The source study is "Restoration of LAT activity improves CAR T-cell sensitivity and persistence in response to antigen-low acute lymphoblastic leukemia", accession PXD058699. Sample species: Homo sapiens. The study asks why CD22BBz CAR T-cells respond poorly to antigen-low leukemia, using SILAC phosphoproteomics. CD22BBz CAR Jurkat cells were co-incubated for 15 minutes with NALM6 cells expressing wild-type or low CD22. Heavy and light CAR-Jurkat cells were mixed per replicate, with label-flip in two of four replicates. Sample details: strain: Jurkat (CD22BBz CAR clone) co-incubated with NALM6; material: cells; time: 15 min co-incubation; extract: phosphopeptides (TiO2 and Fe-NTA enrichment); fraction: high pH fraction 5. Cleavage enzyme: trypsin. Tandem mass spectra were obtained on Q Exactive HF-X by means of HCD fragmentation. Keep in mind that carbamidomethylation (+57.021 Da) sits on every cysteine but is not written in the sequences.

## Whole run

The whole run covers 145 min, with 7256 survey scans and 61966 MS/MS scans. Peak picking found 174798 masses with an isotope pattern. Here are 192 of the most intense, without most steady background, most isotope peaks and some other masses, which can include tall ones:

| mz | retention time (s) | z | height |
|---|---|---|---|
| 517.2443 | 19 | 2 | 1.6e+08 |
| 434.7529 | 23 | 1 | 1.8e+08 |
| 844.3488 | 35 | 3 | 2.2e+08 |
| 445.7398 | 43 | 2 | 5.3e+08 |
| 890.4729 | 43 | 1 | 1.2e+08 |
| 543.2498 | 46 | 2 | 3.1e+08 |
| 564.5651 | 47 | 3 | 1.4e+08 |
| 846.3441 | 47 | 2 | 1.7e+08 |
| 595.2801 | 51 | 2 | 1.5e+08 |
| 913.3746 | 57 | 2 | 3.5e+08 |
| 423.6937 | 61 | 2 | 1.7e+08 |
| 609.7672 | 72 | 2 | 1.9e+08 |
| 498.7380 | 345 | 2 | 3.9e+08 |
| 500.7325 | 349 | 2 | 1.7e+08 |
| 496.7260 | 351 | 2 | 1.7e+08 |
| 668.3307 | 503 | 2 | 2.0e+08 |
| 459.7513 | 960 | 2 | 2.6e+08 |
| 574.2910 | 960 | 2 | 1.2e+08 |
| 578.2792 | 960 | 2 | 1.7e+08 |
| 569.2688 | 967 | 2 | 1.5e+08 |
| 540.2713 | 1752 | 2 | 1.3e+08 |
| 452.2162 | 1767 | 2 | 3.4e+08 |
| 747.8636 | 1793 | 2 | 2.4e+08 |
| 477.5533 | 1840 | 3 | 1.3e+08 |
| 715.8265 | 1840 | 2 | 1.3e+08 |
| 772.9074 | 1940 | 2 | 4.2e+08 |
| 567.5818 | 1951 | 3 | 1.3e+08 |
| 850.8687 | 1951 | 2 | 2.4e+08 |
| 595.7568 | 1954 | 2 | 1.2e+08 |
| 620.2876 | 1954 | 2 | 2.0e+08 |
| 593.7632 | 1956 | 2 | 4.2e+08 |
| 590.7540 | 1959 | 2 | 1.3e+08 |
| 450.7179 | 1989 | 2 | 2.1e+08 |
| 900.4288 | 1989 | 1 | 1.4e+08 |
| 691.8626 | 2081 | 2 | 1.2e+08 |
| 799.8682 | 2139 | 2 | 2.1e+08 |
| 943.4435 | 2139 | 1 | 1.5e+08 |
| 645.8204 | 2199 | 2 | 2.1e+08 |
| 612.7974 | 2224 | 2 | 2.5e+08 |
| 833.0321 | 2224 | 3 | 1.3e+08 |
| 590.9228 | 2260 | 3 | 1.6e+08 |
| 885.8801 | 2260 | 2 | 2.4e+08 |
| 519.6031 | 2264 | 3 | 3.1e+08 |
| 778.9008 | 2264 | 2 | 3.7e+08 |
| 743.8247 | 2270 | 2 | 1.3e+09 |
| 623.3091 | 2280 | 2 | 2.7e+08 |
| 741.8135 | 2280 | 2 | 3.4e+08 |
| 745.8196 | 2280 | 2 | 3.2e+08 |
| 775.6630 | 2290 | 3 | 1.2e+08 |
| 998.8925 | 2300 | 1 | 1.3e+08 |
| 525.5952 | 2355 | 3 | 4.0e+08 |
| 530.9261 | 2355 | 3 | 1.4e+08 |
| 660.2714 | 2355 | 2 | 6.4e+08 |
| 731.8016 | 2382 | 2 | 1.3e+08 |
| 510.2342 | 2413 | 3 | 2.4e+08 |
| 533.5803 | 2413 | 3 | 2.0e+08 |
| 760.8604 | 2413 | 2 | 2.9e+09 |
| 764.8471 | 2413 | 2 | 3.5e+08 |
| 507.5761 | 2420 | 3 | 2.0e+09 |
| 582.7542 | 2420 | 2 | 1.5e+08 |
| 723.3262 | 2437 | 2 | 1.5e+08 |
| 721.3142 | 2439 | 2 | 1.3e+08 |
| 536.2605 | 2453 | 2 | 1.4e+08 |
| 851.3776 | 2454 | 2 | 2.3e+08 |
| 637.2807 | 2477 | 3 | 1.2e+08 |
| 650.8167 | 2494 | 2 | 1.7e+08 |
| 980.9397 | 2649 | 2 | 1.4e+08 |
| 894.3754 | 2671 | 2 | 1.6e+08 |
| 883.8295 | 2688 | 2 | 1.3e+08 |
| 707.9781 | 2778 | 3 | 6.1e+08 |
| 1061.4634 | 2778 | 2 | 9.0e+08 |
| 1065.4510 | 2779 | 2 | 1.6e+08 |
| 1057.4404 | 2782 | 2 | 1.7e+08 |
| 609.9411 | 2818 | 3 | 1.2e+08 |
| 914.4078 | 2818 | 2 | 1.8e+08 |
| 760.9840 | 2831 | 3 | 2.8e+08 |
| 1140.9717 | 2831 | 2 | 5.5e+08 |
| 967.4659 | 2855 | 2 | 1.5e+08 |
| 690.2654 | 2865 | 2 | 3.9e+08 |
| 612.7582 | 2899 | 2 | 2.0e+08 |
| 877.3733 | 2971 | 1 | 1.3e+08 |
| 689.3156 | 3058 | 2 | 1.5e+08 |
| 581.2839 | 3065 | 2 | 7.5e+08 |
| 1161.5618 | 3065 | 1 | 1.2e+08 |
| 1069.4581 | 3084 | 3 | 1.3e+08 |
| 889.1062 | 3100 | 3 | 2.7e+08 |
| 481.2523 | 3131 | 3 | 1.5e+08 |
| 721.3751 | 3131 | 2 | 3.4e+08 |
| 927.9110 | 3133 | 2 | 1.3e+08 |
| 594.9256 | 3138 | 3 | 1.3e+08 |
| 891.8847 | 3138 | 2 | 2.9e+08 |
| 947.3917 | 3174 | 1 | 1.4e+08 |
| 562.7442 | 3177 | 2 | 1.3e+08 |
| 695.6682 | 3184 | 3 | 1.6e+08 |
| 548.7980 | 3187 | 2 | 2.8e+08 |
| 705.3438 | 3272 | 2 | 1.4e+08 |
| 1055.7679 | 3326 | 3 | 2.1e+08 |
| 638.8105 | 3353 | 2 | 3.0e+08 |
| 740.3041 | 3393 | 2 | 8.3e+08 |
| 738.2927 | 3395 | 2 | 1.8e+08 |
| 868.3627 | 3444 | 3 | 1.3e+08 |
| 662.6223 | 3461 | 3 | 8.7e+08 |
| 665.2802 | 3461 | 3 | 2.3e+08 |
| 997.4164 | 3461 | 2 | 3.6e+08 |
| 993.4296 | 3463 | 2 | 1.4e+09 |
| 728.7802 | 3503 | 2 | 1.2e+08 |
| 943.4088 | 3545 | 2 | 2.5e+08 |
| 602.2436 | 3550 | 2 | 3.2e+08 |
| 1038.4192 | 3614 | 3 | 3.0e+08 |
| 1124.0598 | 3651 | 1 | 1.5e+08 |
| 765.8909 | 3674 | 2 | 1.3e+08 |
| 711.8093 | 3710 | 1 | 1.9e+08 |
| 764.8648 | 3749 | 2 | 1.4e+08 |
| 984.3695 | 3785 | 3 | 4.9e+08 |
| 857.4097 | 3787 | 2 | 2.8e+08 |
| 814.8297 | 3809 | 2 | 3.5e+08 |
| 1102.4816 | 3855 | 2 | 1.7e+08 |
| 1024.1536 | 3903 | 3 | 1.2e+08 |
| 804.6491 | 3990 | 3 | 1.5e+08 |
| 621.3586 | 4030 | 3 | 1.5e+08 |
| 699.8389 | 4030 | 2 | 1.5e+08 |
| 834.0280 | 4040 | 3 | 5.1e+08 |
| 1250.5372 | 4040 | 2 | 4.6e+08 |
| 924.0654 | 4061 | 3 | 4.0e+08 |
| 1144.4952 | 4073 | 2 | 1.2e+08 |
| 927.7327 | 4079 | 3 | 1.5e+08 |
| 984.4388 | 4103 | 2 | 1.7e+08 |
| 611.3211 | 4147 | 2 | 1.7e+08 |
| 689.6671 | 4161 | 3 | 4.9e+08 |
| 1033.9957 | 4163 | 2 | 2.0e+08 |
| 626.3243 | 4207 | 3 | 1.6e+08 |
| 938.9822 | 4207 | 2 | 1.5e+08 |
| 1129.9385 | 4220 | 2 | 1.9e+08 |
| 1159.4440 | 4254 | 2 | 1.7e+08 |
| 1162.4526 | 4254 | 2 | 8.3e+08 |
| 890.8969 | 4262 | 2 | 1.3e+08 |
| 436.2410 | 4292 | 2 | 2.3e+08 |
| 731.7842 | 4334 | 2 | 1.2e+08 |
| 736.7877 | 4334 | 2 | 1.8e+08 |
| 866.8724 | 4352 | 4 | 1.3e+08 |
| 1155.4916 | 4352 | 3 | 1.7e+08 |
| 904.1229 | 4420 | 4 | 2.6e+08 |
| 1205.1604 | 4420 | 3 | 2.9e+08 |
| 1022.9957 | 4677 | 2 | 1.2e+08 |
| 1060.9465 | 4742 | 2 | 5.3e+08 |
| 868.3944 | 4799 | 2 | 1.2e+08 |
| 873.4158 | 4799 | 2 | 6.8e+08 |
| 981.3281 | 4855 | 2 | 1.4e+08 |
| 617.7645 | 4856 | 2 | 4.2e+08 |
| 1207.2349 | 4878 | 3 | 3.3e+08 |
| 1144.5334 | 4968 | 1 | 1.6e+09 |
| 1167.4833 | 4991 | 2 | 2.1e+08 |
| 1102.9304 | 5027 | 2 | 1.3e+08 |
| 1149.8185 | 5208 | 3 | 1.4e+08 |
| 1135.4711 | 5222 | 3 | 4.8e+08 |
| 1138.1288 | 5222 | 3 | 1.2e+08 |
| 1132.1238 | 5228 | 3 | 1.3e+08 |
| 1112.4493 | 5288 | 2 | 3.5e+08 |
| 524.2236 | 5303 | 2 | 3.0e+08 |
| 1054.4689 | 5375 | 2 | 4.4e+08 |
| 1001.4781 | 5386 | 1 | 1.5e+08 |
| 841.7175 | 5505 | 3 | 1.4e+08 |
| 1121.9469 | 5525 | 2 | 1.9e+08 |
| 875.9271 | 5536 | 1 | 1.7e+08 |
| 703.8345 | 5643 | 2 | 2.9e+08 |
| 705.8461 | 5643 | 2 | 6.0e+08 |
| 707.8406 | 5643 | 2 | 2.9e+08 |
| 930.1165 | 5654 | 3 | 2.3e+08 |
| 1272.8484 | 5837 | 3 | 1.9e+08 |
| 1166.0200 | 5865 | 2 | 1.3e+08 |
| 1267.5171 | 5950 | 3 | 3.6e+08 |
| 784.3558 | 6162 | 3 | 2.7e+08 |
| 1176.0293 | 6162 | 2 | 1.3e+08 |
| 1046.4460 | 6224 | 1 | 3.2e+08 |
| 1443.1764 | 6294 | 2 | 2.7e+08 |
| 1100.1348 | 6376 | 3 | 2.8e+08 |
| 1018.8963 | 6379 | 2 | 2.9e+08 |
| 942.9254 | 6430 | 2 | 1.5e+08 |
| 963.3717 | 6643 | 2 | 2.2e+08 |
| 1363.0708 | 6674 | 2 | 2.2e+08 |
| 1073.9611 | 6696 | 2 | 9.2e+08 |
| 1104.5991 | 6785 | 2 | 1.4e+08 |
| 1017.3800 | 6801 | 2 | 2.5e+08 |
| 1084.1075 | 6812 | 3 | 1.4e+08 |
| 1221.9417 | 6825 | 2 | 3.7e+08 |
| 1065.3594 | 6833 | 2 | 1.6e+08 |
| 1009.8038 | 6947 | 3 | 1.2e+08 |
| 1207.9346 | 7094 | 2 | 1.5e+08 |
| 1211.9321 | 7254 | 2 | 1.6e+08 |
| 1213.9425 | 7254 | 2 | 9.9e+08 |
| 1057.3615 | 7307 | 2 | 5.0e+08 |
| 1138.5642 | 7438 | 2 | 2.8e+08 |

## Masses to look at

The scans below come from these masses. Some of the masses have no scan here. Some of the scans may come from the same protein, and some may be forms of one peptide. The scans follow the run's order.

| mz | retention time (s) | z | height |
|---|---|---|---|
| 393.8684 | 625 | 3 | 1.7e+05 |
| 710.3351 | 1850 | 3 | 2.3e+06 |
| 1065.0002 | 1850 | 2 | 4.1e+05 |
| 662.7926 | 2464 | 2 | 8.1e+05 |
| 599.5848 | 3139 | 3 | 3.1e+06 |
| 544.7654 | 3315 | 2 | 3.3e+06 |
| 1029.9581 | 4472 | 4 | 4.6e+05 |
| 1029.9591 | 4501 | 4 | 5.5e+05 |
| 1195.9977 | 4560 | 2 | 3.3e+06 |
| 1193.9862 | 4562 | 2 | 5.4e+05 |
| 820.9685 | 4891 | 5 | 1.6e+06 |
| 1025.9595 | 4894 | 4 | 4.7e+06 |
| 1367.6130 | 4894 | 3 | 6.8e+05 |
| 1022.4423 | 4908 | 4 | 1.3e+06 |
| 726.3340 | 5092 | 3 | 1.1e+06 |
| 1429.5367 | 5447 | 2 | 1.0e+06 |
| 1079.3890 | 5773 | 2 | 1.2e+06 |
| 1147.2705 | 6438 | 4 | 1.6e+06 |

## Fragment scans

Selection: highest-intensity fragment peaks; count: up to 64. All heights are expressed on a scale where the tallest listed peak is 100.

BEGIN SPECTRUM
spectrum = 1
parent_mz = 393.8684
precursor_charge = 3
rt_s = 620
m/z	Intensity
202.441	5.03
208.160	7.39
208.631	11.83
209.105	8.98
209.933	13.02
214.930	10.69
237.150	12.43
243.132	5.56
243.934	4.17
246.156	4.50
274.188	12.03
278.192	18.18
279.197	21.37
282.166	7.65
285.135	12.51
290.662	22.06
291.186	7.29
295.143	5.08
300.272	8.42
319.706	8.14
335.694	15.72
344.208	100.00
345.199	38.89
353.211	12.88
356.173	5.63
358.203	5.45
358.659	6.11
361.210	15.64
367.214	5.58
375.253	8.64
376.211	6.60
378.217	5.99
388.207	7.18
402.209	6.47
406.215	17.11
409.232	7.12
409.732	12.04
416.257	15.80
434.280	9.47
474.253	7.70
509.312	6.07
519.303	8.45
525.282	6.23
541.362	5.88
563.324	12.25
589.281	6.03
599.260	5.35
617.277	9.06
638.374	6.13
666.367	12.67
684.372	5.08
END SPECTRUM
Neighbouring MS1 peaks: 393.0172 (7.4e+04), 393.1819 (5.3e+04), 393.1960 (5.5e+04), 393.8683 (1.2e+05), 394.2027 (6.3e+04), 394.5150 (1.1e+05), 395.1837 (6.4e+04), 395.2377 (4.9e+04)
Matched peaks: 208.160 y2, 279.197 y3, 416.257 y4, 208.631 y4^2, 563.324 y5, 282.166 y5^2, 617.277 b5, 406.215 b4-98, 519.303 b5-98, 599.260 b5-18, 666.367 b6-98, 589.281 a5, 361.210 precursor-98^3, 356.173 internal-FHA
Peptide call: S(ph)R(+6)SSIFHAGK(+4) (50%) or SR(+6)S(ph)SIFHAGK(+4) (30%) or SR(+6)SS(ph)IFHAGK(+4) (20%)
Same sequence; the site is what is uncertain.

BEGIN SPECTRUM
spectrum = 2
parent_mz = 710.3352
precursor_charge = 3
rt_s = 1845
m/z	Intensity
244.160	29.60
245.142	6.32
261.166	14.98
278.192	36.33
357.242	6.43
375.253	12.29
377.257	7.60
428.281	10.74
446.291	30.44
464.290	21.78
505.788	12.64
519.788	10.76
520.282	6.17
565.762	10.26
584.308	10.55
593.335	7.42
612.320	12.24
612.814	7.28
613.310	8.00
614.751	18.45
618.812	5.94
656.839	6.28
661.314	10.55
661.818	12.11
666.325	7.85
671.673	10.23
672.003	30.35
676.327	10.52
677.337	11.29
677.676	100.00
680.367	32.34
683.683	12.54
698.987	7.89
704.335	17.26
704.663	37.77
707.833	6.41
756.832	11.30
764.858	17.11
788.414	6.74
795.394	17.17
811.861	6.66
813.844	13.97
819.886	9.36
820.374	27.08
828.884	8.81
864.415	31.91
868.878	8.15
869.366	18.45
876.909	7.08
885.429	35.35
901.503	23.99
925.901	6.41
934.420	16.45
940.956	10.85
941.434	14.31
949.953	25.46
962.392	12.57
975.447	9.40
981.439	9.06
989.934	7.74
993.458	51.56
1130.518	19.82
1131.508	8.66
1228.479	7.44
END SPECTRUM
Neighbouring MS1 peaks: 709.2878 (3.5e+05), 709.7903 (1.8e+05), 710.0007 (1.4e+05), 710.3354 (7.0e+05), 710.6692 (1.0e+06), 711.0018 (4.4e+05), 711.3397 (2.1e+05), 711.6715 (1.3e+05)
Matched peaks: 278.192 y2, 377.257 y3, 464.290 y4, 593.335 y5, 680.367 y6, 795.394 y7, 962.392 y8, 1228.479 y10, 614.751 y10^2, 756.832 y13^2, 813.844 y14^2, 934.420 y16^2, 375.253 b3, 788.414 b7, 901.503 b8, 519.788 b9^2, 584.308 b10^2, 261.166 y2-17, 864.415 y8-98, 993.458 y9-98, 1130.518 y10-98, 565.762 y10-98^2, 707.833 y13-98^2, 764.858 y14-98^2, 828.884 y15-98^2, 868.878 y15-18^2, 869.366 y15-17^2, 885.429 y16-98^2, 925.901 y16-17^2, 949.953 y17-98^2, 989.934 y17-18^2, 244.160 b2-18, 245.142 b2-17, 357.242 b3-18, 618.812 b11-98^2, 676.327 b12-98^2, 677.676 precursor-98^3, 704.335 precursor-18^3, 704.663 precursor-17^3
Peptide call: K(+4)EIQNGNLHES(ph)DSESVPR(+6) (99%)

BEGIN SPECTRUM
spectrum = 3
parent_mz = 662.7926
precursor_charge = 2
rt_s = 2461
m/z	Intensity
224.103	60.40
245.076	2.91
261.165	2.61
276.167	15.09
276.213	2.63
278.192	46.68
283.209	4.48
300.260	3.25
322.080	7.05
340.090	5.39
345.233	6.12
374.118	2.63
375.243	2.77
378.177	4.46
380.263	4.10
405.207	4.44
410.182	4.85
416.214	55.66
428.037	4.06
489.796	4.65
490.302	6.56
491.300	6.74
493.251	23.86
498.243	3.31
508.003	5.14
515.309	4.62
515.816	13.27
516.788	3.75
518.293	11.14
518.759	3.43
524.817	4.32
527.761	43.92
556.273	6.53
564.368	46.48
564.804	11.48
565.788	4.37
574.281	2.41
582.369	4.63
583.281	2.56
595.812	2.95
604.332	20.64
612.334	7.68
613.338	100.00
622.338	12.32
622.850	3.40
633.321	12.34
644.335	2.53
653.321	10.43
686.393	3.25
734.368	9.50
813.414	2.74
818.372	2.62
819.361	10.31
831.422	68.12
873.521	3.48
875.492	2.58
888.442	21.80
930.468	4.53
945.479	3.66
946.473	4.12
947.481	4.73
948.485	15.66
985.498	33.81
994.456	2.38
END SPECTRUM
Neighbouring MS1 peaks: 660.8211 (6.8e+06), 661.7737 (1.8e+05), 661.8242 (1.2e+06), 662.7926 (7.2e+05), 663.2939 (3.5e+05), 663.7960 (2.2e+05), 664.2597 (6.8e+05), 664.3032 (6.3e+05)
Matched peaks: 276.167 y2, 405.207 y3, 518.293 y4, 633.321 y5, 734.368 y6, 831.422 y7, 416.214 y7^2, 888.442 y8, 985.498 y9, 493.251 y9^2, 340.090 b3, 813.414 y7-18, 527.761 y10-98^2, 322.080 b3-18
Peptide call: ATS(ph)PGPTDLETR (95%)

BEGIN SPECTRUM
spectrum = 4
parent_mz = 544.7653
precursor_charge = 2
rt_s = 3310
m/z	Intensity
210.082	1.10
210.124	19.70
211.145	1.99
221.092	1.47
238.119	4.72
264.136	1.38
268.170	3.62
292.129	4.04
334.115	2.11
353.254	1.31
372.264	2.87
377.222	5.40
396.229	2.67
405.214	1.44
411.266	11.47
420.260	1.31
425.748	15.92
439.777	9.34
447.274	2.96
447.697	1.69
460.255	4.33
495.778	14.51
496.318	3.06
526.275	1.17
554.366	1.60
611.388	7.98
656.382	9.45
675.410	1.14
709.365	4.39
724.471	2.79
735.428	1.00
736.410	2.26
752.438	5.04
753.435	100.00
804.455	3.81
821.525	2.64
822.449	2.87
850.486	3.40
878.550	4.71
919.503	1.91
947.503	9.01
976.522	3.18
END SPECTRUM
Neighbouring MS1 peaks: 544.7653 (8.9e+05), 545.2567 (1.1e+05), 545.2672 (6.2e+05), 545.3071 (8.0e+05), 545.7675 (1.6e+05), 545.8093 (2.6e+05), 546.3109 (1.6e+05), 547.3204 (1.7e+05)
Matched peaks: 268.170 y2, 396.229 y3, 656.382 y5, 753.435 y6, 377.222 y6^2, 850.486 y7, 425.748 y7^2, 526.275 y4-17, 735.428 y6-18, 736.410 y6-17, 919.503 y8-98, 460.255 y8-98^2, 238.119 b3-98, 495.778 precursor-98^2, 211.145 internal-PL
Peptide call: AS(ph)PPLFQSR(+6) (99%)

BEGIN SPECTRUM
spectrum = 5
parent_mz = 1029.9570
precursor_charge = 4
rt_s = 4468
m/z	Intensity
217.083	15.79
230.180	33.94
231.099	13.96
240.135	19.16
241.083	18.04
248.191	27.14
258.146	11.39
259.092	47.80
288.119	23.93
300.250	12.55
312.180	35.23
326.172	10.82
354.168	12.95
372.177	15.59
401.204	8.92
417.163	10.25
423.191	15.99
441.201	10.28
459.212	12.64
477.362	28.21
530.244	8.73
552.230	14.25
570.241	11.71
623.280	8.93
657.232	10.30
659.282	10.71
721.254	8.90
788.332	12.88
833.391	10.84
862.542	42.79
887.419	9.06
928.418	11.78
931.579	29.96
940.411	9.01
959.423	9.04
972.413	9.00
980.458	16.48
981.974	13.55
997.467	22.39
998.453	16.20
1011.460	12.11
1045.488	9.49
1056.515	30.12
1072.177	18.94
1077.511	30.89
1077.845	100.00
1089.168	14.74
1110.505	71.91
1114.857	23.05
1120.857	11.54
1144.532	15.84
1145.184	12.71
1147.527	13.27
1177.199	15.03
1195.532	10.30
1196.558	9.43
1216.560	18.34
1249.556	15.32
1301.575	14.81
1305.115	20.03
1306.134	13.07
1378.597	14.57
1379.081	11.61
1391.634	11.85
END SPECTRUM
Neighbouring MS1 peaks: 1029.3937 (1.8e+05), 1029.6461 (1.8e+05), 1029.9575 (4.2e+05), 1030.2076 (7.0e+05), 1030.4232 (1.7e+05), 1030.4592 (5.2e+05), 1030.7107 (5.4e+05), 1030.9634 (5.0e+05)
Matched peaks: 248.191 y2, 477.362 y4, 1195.532 y20^2, 1305.115 y22^2, 1110.505 y30^3, 1177.199 y32^3, 259.092 b2, 372.177 b3, 459.212 b4, 659.282 b6, 788.332 b7, 230.180 y2-18, 241.083 b2-18, 354.168 b3-18, 441.201 b4-18, 570.241 b5-18, 231.099 a2, 288.119 internal-SEA, 401.204 internal-ISEA, 417.163 internal-SEAE
Peptide call: EEISEAEPGGGS(ph)LGDGR(+6)PPEESAHEMM(ox)EEEEEIPK(+4)PK(+4) (45%) or EEISEAEPGGGS(ph)LGDGR(+6)PPEESAHEM(ox)MEEEEEIPK(+4)PK(+4) (35%) or EEISEAEPGGGSLGDGR(+6)PPEES(ph)AHEM(ox)MEEEEEIPK(+4)PK(+4) (5%)
Same sequence; the site is what is uncertain.

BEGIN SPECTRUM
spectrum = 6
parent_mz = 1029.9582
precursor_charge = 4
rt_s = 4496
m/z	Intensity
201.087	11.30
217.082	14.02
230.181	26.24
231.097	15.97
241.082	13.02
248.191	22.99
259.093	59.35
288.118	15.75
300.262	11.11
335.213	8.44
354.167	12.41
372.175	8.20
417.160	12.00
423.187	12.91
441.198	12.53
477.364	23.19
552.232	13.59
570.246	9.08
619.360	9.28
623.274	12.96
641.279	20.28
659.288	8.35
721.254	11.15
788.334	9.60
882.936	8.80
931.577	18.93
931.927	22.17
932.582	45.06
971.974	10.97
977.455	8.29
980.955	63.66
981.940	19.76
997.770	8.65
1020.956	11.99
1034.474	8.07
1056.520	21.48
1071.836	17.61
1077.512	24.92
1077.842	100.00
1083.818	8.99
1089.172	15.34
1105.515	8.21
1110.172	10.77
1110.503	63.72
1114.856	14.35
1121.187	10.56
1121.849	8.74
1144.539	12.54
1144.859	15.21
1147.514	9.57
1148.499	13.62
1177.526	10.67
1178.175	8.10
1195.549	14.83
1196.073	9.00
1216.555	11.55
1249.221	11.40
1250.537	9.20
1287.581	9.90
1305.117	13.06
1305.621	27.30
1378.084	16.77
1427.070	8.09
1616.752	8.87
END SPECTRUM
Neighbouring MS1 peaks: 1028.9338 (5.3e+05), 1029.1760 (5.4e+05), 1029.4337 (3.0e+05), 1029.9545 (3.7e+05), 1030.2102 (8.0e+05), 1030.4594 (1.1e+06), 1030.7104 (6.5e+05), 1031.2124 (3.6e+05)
Matched peaks: 248.191 y2, 477.364 y4, 1195.549 y20^2, 1305.117 y22^2, 1110.503 y30^3, 1249.221 y34^3, 259.093 b2, 372.175 b3, 659.288 b6, 788.334 b7, 230.181 y2-18, 241.082 b2-18, 354.167 b3-18, 441.198 b4-18, 570.246 b5-18, 641.279 b6-18, 231.097 a2, 288.118 internal-SEA, 417.160 internal-SEAE, 1305.621 y22^2 M+1
Peptide call: EEISEAEPGGGS(ph)LGDGR(+6)PPEESAHEMM(ox)EEEEEIPK(+4)PK(+4) (50%) or EEISEAEPGGGS(ph)LGDGR(+6)PPEESAHEM(ox)MEEEEEIPK(+4)PK(+4) (40%)
Same sequence; the site is what is uncertain.

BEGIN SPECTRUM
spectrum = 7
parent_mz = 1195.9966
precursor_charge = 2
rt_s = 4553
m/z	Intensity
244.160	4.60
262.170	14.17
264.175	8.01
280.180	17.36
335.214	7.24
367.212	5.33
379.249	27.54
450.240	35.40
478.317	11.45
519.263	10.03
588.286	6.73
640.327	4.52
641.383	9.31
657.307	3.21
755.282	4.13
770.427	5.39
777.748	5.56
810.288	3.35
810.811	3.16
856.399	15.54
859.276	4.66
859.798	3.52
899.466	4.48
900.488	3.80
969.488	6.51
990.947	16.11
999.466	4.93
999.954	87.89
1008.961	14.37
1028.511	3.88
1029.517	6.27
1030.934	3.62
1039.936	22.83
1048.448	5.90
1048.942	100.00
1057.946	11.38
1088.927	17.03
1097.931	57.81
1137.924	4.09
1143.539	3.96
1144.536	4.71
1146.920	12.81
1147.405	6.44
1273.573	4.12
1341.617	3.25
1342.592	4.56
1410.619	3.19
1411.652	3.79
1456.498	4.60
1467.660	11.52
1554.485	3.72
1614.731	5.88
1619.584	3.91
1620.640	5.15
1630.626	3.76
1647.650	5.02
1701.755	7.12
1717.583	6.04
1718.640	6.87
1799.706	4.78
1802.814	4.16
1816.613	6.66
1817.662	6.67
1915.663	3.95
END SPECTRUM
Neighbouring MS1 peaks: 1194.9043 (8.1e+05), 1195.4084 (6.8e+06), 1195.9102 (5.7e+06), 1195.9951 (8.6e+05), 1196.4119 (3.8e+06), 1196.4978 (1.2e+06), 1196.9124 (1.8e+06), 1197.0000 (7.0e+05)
Matched peaks: 280.180 y2, 367.212 y3, 640.327 y5, 856.399 y7, 969.488 y8, 1341.617 y11, 262.170 y2-18, 1410.619 y12-98, 1467.660 y13-98, 1614.731 y14-98, 1701.755 y15-98, 1802.814 y16-98, 1147.405 b12-17
Peptide call: SSTSGATSFGS(ph)NEEISECLSEK(+4) (95%)

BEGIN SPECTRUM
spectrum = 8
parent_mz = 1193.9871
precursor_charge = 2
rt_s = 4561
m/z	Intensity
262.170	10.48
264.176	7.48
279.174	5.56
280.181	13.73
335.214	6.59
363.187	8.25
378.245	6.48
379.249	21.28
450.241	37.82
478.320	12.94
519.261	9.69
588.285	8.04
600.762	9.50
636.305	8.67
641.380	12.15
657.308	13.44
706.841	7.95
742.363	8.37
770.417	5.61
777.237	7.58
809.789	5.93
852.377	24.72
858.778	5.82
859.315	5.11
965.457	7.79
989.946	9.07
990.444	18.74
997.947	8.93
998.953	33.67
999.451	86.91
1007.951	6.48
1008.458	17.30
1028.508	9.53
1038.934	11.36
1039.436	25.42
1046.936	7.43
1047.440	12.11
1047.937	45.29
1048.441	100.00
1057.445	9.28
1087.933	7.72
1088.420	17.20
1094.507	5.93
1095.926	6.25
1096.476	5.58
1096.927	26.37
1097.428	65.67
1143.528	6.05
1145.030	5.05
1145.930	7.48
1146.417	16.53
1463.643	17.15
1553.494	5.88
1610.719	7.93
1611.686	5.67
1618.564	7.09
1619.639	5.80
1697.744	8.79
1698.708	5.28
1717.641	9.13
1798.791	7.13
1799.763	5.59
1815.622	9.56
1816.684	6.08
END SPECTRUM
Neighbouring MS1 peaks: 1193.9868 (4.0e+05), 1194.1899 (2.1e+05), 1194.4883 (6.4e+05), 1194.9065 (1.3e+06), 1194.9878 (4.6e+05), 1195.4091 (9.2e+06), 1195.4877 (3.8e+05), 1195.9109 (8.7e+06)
Compared with scan 7, the neutral mass is about 4.02 Da lighter. Moved by the same mass: that scan's y3 to 363.187, y5 to 636.305, y7 to 852.377, y8 to 965.457.
Matched peaks: 363.187 y3, 636.305 y5, 852.377 y7, 965.457 y8, 1094.507 y9, 1463.643 y13-98, 1610.719 y14-98, 1697.744 y15-98, 1798.791 y16-98, 1047.440 y19-18^2, 1146.417 b12-18
Peptide call: SSTSGATSFGS(ph)NEEISECLSEK (65%) or S(ph)STSGATSFGSNEEISECLSEK (10%) or SSTSGATS(ph)FGSNEEISECLSEK (10%)
Same sequence; the site is what is uncertain.

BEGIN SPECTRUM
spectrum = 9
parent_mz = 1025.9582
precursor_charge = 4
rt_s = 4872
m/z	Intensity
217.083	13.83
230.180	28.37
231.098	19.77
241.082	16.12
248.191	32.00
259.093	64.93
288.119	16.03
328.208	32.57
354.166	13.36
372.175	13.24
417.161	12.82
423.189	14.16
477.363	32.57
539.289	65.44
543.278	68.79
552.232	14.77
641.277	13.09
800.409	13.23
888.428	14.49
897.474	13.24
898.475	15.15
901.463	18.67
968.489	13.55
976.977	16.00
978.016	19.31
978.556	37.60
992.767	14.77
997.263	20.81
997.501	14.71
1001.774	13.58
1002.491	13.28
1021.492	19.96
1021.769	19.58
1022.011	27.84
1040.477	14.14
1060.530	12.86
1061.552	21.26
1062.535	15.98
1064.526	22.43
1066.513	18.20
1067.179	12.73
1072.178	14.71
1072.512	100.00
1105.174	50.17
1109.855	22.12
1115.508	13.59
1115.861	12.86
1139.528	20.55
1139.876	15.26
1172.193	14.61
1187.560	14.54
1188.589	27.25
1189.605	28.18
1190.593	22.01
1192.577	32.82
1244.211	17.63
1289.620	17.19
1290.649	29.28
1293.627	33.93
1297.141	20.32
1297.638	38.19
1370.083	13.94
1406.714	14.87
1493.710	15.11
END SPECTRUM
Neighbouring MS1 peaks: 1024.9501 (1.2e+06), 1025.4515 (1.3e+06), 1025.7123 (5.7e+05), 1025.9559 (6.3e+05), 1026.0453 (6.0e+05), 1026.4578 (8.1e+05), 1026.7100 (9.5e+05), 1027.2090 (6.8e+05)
Matched peaks: 248.191 y2, 477.363 y4, 1187.560 y20^2, 1297.141 y22^2, 1105.174 y30^3, 259.093 b2, 372.175 b3, 230.180 y2-18, 241.082 b2-18, 354.166 b3-18, 641.277 b6-18, 231.098 a2, 1297.638 y22^2 M+1
Peptide call: EEISEAEPGGGS(ph)LGDGR(+6)PPEESAHEMMEEEEEIPK(+4)PK(+4) (45%) or EEIS(ph)EAEPGGGSLGDGR(+6)PPEESAHEMMEEEEEIPK(+4)PK(+4) (15%)
Same sequence; the site is what is uncertain.

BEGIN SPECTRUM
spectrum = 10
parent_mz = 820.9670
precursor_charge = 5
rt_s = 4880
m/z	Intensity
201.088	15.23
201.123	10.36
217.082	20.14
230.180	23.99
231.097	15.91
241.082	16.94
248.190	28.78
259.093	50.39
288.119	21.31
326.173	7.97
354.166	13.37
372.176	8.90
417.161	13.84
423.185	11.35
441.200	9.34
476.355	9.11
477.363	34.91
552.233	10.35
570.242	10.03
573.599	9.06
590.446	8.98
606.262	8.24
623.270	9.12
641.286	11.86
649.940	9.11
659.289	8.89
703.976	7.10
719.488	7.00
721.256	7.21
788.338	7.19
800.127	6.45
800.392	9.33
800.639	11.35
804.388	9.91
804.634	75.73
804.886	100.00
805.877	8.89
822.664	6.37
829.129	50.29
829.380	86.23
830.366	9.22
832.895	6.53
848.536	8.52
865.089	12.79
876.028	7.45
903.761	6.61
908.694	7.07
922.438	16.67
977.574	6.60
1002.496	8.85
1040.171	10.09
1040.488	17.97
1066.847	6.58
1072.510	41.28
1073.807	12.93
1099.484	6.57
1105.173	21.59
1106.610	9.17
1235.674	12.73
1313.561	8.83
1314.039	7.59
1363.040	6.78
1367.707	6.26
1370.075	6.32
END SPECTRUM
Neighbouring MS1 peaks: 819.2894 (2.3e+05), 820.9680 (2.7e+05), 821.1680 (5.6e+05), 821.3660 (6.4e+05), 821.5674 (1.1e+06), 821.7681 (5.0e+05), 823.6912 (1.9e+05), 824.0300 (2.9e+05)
Matched peaks: 248.190 y2, 477.363 y4, 590.446 y5, 719.488 y6, 848.536 y7, 977.574 y8, 1106.610 y9, 1235.674 y10, 865.089 y22^3, 922.438 y24^3, 1105.173 y30^3, 259.093 b2, 372.176 b3, 659.289 b6, 788.338 b7, 230.180 y2-18, 804.886 y13-18^2, 241.082 b2-18, 354.166 b3-18, 441.200 b4-18, 570.242 b5-18, 641.286 b6-18, 231.097 a2, 288.119 internal-SEA, 417.161 internal-SEAE
Peptide call: EEISEAEPGGGS(ph)LGDGR(+6)PPEESAHEMMEEEEEIPK(+4)PK(+4) (50%) or EEISEAEPGGGSLGDGR(+6)PPEES(ph)AHEMMEEEEEIPK(+4)PK(+4) (35%)
Same sequence; the site is what is uncertain.

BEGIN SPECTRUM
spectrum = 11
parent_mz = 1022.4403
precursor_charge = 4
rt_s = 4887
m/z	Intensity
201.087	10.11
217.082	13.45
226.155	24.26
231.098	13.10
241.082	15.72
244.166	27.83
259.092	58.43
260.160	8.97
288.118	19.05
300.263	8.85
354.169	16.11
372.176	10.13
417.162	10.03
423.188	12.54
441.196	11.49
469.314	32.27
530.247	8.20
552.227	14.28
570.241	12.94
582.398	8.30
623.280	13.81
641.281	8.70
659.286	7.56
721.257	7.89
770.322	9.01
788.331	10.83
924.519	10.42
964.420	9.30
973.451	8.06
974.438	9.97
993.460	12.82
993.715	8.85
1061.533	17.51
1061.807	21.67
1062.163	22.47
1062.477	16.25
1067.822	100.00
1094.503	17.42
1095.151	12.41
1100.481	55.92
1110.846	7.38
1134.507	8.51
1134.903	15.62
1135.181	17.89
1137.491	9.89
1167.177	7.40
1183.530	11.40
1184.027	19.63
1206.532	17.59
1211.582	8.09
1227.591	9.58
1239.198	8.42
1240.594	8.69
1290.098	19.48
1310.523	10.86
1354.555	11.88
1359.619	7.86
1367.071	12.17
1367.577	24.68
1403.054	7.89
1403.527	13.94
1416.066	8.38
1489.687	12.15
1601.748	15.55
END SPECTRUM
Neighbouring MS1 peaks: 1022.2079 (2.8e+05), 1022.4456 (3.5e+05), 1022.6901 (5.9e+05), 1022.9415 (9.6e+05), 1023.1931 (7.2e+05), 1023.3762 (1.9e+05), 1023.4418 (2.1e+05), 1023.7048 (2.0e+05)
Matched peaks: 244.166 y2, 469.314 y4, 582.398 y5, 1489.687 y12, 1183.530 y20^2, 1290.098 y22^2, 1100.481 y30^3, 1167.177 y32^3, 1239.198 y34^3, 259.092 b2, 372.176 b3, 659.286 b6, 788.331 b7, 226.155 y2-18, 241.082 b2-18, 354.169 b3-18, 441.196 b4-18, 570.241 b5-18, 641.281 b6-18, 770.322 b7-18, 231.098 a2, 288.118 internal-SEA, 417.162 internal-SEAE, 1184.027 y20^2 M+1
Peptide call: EEISEAEPGGGS(ph)LGDGRPPEESAHEMMEEEEEIPKPK (85%)

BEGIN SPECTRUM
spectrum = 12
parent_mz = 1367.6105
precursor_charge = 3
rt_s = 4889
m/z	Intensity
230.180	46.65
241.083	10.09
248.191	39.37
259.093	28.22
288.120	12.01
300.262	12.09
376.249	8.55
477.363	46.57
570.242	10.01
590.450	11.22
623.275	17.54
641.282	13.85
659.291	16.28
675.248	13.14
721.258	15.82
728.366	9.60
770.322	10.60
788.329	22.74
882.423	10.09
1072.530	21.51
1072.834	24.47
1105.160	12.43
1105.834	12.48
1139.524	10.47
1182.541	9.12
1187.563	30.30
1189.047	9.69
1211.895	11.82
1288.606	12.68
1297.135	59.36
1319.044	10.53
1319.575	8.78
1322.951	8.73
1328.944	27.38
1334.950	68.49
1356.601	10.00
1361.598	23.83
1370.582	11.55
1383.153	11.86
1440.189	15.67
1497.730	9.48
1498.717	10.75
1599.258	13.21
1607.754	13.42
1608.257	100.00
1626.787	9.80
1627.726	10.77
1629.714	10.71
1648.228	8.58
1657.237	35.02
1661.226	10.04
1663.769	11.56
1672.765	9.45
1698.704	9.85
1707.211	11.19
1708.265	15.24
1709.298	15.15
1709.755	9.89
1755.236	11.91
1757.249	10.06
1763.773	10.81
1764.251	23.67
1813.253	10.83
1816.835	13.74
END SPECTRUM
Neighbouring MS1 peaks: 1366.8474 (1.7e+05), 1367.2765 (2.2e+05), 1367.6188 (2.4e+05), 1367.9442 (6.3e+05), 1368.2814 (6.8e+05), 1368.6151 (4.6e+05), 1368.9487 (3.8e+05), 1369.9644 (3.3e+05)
Compared with scan 11, the neutral mass is about 14.08 Da heavier. The peaks in common include that scan's b2, b6 and b7. Shifted by that mass, divided by the ion's charge: that scan's y22^2 to 1297.135.
Matched peaks: 248.191 y2, 477.363 y4, 590.450 y5, 1497.730 y12, 1626.787 y13, 882.423 y14^2, 1187.563 y20^2, 1297.135 y22^2, 1383.153 y24^2, 1657.237 y30^2, 259.093 b2, 659.291 b6, 788.329 b7, 230.180 y2-18, 1816.835 y15-18, 1288.606 y22-17^2, 1608.257 y30-98^2, 1648.228 y30-18^2, 1672.765 y31-98^2, 241.083 b2-18, 570.242 b5-18, 641.282 b6-18, 770.322 b7-18, 1629.714 b17-98, 1189.047 b24-98^2, 1707.211 b32-98^2, 1763.773 b33-98^2, 1334.950 precursor-98^3, 1361.598 precursor-18^3, 288.120 internal-SEA
Peptide call: EEISEAEPGGGS(ph)LGDGR(+6)PPEESAHEMMEEEEEIPK(+4)PK(+4) (90%)

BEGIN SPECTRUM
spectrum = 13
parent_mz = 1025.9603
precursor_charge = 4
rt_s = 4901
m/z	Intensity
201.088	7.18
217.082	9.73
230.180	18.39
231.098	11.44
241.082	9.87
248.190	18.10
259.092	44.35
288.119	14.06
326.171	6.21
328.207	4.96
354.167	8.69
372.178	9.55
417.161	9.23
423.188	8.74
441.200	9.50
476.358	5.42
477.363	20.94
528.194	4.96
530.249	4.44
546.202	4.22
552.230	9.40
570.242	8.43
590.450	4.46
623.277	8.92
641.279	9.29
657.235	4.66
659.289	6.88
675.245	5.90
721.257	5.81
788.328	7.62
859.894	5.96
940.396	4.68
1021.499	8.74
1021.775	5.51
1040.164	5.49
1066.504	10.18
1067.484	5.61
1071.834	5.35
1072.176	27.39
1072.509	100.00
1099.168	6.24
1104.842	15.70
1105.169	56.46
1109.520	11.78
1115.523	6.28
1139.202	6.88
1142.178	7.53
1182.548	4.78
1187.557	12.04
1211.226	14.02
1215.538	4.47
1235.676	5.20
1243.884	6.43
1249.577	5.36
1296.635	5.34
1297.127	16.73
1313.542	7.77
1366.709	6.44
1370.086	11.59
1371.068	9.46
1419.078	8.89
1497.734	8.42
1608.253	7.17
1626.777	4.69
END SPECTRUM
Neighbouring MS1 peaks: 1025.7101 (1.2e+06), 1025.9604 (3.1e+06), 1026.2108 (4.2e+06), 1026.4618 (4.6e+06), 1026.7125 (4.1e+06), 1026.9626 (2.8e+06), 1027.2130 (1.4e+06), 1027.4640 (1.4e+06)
The same neutral mass as scan 12, in a different charge state and at about the same time. Shared peaks include that scan's b7, y2, y4, y5, y12, y13, y20^2 and y22^2.
Matched peaks: 248.190 y2, 477.363 y4, 590.450 y5, 1235.676 y10, 1366.709 y11, 1497.734 y12, 1626.777 y13, 1187.557 y20^2, 1297.127 y22^2, 1105.169 y30^3, 1243.884 y34^3, 259.092 b2, 372.178 b3, 659.289 b6, 788.328 b7, 230.180 y2-18, 1608.253 y30-98^2, 241.082 b2-18, 354.167 b3-18, 441.200 b4-18, 570.242 b5-18, 641.279 b6-18, 231.098 a2, 201.088 internal-EA, 217.082 internal-SE, 288.119 internal-SEA, 417.161 internal-SEAE
Peptide call: EEISEAEPGGGS(ph)LGDGR(+6)PPEESAHEMMEEEEEIPK(+4)PK(+4) (90%)

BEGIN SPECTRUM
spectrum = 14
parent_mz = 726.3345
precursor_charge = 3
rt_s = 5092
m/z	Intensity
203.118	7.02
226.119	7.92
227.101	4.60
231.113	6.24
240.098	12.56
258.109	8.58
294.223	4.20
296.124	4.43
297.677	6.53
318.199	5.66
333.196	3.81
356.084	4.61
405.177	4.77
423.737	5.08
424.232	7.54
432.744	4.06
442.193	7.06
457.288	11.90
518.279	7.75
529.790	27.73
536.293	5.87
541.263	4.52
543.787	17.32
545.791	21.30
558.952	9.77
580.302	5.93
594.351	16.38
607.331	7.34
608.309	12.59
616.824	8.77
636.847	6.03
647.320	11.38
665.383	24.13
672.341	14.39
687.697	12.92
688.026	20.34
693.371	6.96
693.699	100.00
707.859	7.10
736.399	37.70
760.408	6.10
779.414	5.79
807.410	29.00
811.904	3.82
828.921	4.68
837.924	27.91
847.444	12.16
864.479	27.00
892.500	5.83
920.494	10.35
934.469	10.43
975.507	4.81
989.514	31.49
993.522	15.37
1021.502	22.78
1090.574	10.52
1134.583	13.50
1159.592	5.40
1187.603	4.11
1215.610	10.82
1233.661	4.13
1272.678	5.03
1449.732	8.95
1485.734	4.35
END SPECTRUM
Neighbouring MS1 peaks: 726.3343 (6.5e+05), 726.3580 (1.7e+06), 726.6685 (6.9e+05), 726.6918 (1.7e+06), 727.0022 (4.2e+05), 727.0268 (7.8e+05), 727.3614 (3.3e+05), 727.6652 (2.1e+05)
Matched peaks: 318.199 y2, 518.279 y4, 647.320 y5, 760.408 y6, 847.444 y7, 934.469 y8, 1021.502 y9, 1134.583 y10, 1233.661 y11, 1449.732 y13, 837.924 y15^2, 356.084 b3, 828.921 y15-18^2, 258.109 b3-98, 405.177 b4-98
Peptide call: S(ph)STFPQTDVLSSSLEAEHR(+6) (40%) or SS(ph)TFPQTDVLSSSLEAEHR(+6) (40%) or SST(ph)FPQTDVLSSSLEAEHR(+6) (15%)
Same sequence; the site is what is uncertain.

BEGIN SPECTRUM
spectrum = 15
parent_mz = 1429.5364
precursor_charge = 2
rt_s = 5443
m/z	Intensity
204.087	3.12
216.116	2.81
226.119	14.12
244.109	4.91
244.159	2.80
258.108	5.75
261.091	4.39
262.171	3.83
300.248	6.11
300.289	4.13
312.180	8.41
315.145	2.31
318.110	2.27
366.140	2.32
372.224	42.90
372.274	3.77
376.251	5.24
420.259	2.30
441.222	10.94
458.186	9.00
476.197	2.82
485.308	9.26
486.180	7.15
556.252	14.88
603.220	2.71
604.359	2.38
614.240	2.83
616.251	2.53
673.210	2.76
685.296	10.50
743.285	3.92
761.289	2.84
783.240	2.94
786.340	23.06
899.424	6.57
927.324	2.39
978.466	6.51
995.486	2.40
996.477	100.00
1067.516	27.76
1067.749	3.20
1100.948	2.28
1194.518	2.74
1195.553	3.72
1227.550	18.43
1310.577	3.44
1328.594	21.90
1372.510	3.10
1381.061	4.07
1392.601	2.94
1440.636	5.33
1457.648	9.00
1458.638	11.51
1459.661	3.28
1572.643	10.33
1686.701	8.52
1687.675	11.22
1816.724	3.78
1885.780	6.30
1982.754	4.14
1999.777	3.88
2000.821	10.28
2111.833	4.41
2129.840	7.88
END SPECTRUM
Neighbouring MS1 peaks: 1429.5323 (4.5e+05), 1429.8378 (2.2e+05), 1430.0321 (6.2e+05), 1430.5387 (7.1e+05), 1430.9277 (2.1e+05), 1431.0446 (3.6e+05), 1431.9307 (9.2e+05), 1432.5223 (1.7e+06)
Matched peaks: 312.180 y2, 441.222 y3, 556.252 y4, 685.296 y5, 786.340 y6, 899.424 y7, 996.477 y8, 1067.516 y9, 1227.550 y10, 1328.594 y11, 1457.648 y12, 1572.643 y13, 1686.701 y14, 1982.754 y16, 261.091 b2, 318.110 b3, 761.289 b6, 978.466 y8-18, 1310.577 y11-18, 1999.777 y17-98, 486.180 b4-18, 614.240 b5-18, 743.285 b6-18, 216.116 internal-GW-28, 244.109 internal-GW, 258.108 internal-QE, 315.145 internal-WQ
Peptide call: EMGWQEDS(ph)ENDETCAPLTEDEMR(+6) (99%)

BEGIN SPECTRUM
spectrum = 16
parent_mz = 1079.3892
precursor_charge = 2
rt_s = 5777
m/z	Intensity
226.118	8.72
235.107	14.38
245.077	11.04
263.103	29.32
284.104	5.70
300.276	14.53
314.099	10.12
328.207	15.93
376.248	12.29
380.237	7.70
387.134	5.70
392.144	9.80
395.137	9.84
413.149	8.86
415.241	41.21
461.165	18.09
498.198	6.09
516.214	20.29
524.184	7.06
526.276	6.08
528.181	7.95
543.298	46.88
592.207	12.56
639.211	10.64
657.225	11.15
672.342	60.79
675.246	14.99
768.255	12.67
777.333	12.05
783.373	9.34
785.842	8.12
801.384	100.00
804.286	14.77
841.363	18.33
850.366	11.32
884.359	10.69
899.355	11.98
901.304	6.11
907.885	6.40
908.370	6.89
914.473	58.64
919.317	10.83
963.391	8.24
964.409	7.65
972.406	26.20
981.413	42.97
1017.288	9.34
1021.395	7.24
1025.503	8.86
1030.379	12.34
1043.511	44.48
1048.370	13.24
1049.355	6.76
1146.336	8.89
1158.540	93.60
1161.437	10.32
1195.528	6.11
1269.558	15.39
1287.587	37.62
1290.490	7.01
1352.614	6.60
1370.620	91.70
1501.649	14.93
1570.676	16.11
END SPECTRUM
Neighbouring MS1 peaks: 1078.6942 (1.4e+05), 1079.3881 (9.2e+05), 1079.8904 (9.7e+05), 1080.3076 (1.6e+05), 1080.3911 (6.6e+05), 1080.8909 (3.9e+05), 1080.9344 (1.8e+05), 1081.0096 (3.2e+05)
Matched peaks: 328.207 y2, 415.241 y3, 543.298 y4, 672.342 y5, 801.384 y6, 914.473 y7, 1043.511 y8, 1158.540 y9, 1287.587 y10, 263.103 b2, 392.144 b3, 526.276 y4-17, 783.373 y6-18, 1025.503 y8-18, 1370.620 y11-98, 1501.649 y12-98, 899.355 y14-98^2, 461.165 b4-98, 592.207 b5-98, 1017.288 b8-98, 1146.336 b9-98, 235.107 a2, 245.077 internal-DE
Peptide call: FDES(ph)MT(ph)EDEIEEQSFR(+6) (99%)

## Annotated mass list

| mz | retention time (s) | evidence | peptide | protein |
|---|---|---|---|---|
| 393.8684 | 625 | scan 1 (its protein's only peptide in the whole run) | S(ph)R(+6)SSIFHAGK(+4) (site uncertain) | GPBP1 (rests on one peptide) |
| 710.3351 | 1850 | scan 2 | K(+4)EIQNGNLHES(ph)DSESVPR(+6) | KTN1 |
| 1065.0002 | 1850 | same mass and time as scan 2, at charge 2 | K(+4)EIQNGNLHES(ph)DSESVPR(+6) | KTN1 |
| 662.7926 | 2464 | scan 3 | ATS(ph)PGPTDLETR | CEP350 |
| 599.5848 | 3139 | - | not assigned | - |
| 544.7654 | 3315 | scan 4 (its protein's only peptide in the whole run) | AS(ph)PPLFQSR(+6) | PER2 (rests on one peptide) |
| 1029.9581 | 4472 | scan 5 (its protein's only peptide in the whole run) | EEISEAEPGGGS(ph)LGDGR(+6)PPEESAHEMM(ox)EEEEEIPK(+4)PK(+4) (site uncertain) | GSPT1 (rests on one peptide) |
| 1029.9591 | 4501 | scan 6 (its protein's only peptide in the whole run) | EEISEAEPGGGS(ph)LGDGR(+6)PPEESAHEMM(ox)EEEEEIPK(+4)PK(+4) (site uncertain) | GSPT1 (rests on one peptide) |
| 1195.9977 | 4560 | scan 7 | SSTSGATSFGS(ph)NEEISECLSEK(+4) | CEP350 |
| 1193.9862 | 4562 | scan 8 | SSTSGATSFGS(ph)NEEISECLSEK (site uncertain) | CEP350 |
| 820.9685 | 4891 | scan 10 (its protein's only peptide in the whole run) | EEISEAEPGGGS(ph)LGDGR(+6)PPEESAHEMMEEEEEIPK(+4)PK(+4) (site uncertain) | GSPT1 (rests on one peptide) |
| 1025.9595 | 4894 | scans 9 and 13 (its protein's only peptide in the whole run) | EEISEAEPGGGS(ph)LGDGR(+6)PPEESAHEMMEEEEEIPK(+4)PK(+4) | GSPT1 (rests on one peptide) |
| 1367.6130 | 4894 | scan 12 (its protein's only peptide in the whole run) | EEISEAEPGGGS(ph)LGDGR(+6)PPEESAHEMMEEEEEIPK(+4)PK(+4) | GSPT1 (rests on one peptide) |
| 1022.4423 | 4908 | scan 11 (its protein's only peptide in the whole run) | EEISEAEPGGGS(ph)LGDGRPPEESAHEMMEEEEEIPKPK | GSPT1 (rests on one peptide) |
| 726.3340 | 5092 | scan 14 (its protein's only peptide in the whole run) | S(ph)STFPQTDVLSSSLEAEHR(+6) (site uncertain) | GPBP1 (rests on one peptide) |
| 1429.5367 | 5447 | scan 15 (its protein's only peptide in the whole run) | EMGWQEDS(ph)ENDETCAPLTEDEMR(+6) | GPBP1 (rests on one peptide) |
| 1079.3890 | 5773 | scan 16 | FDES(ph)MT(ph)EDEIEEQSFR(+6) | CEP350 |
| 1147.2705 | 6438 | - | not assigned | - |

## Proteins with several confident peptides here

- Scans 1, 14 and 15: 3 peptides of Vasculin (GPBP1, Q86WP2). These scans cover residues 97-106, 369-387 and 391-413 of its 473 residues.
- Scans 3, 7, 8 and 16: 3 peptides of Centrosome-associated protein 350 (CEP350, Q5VT06). These scans cover residues 1610-1625, 1816-1827 and 2421-2442 of its 3117 residues.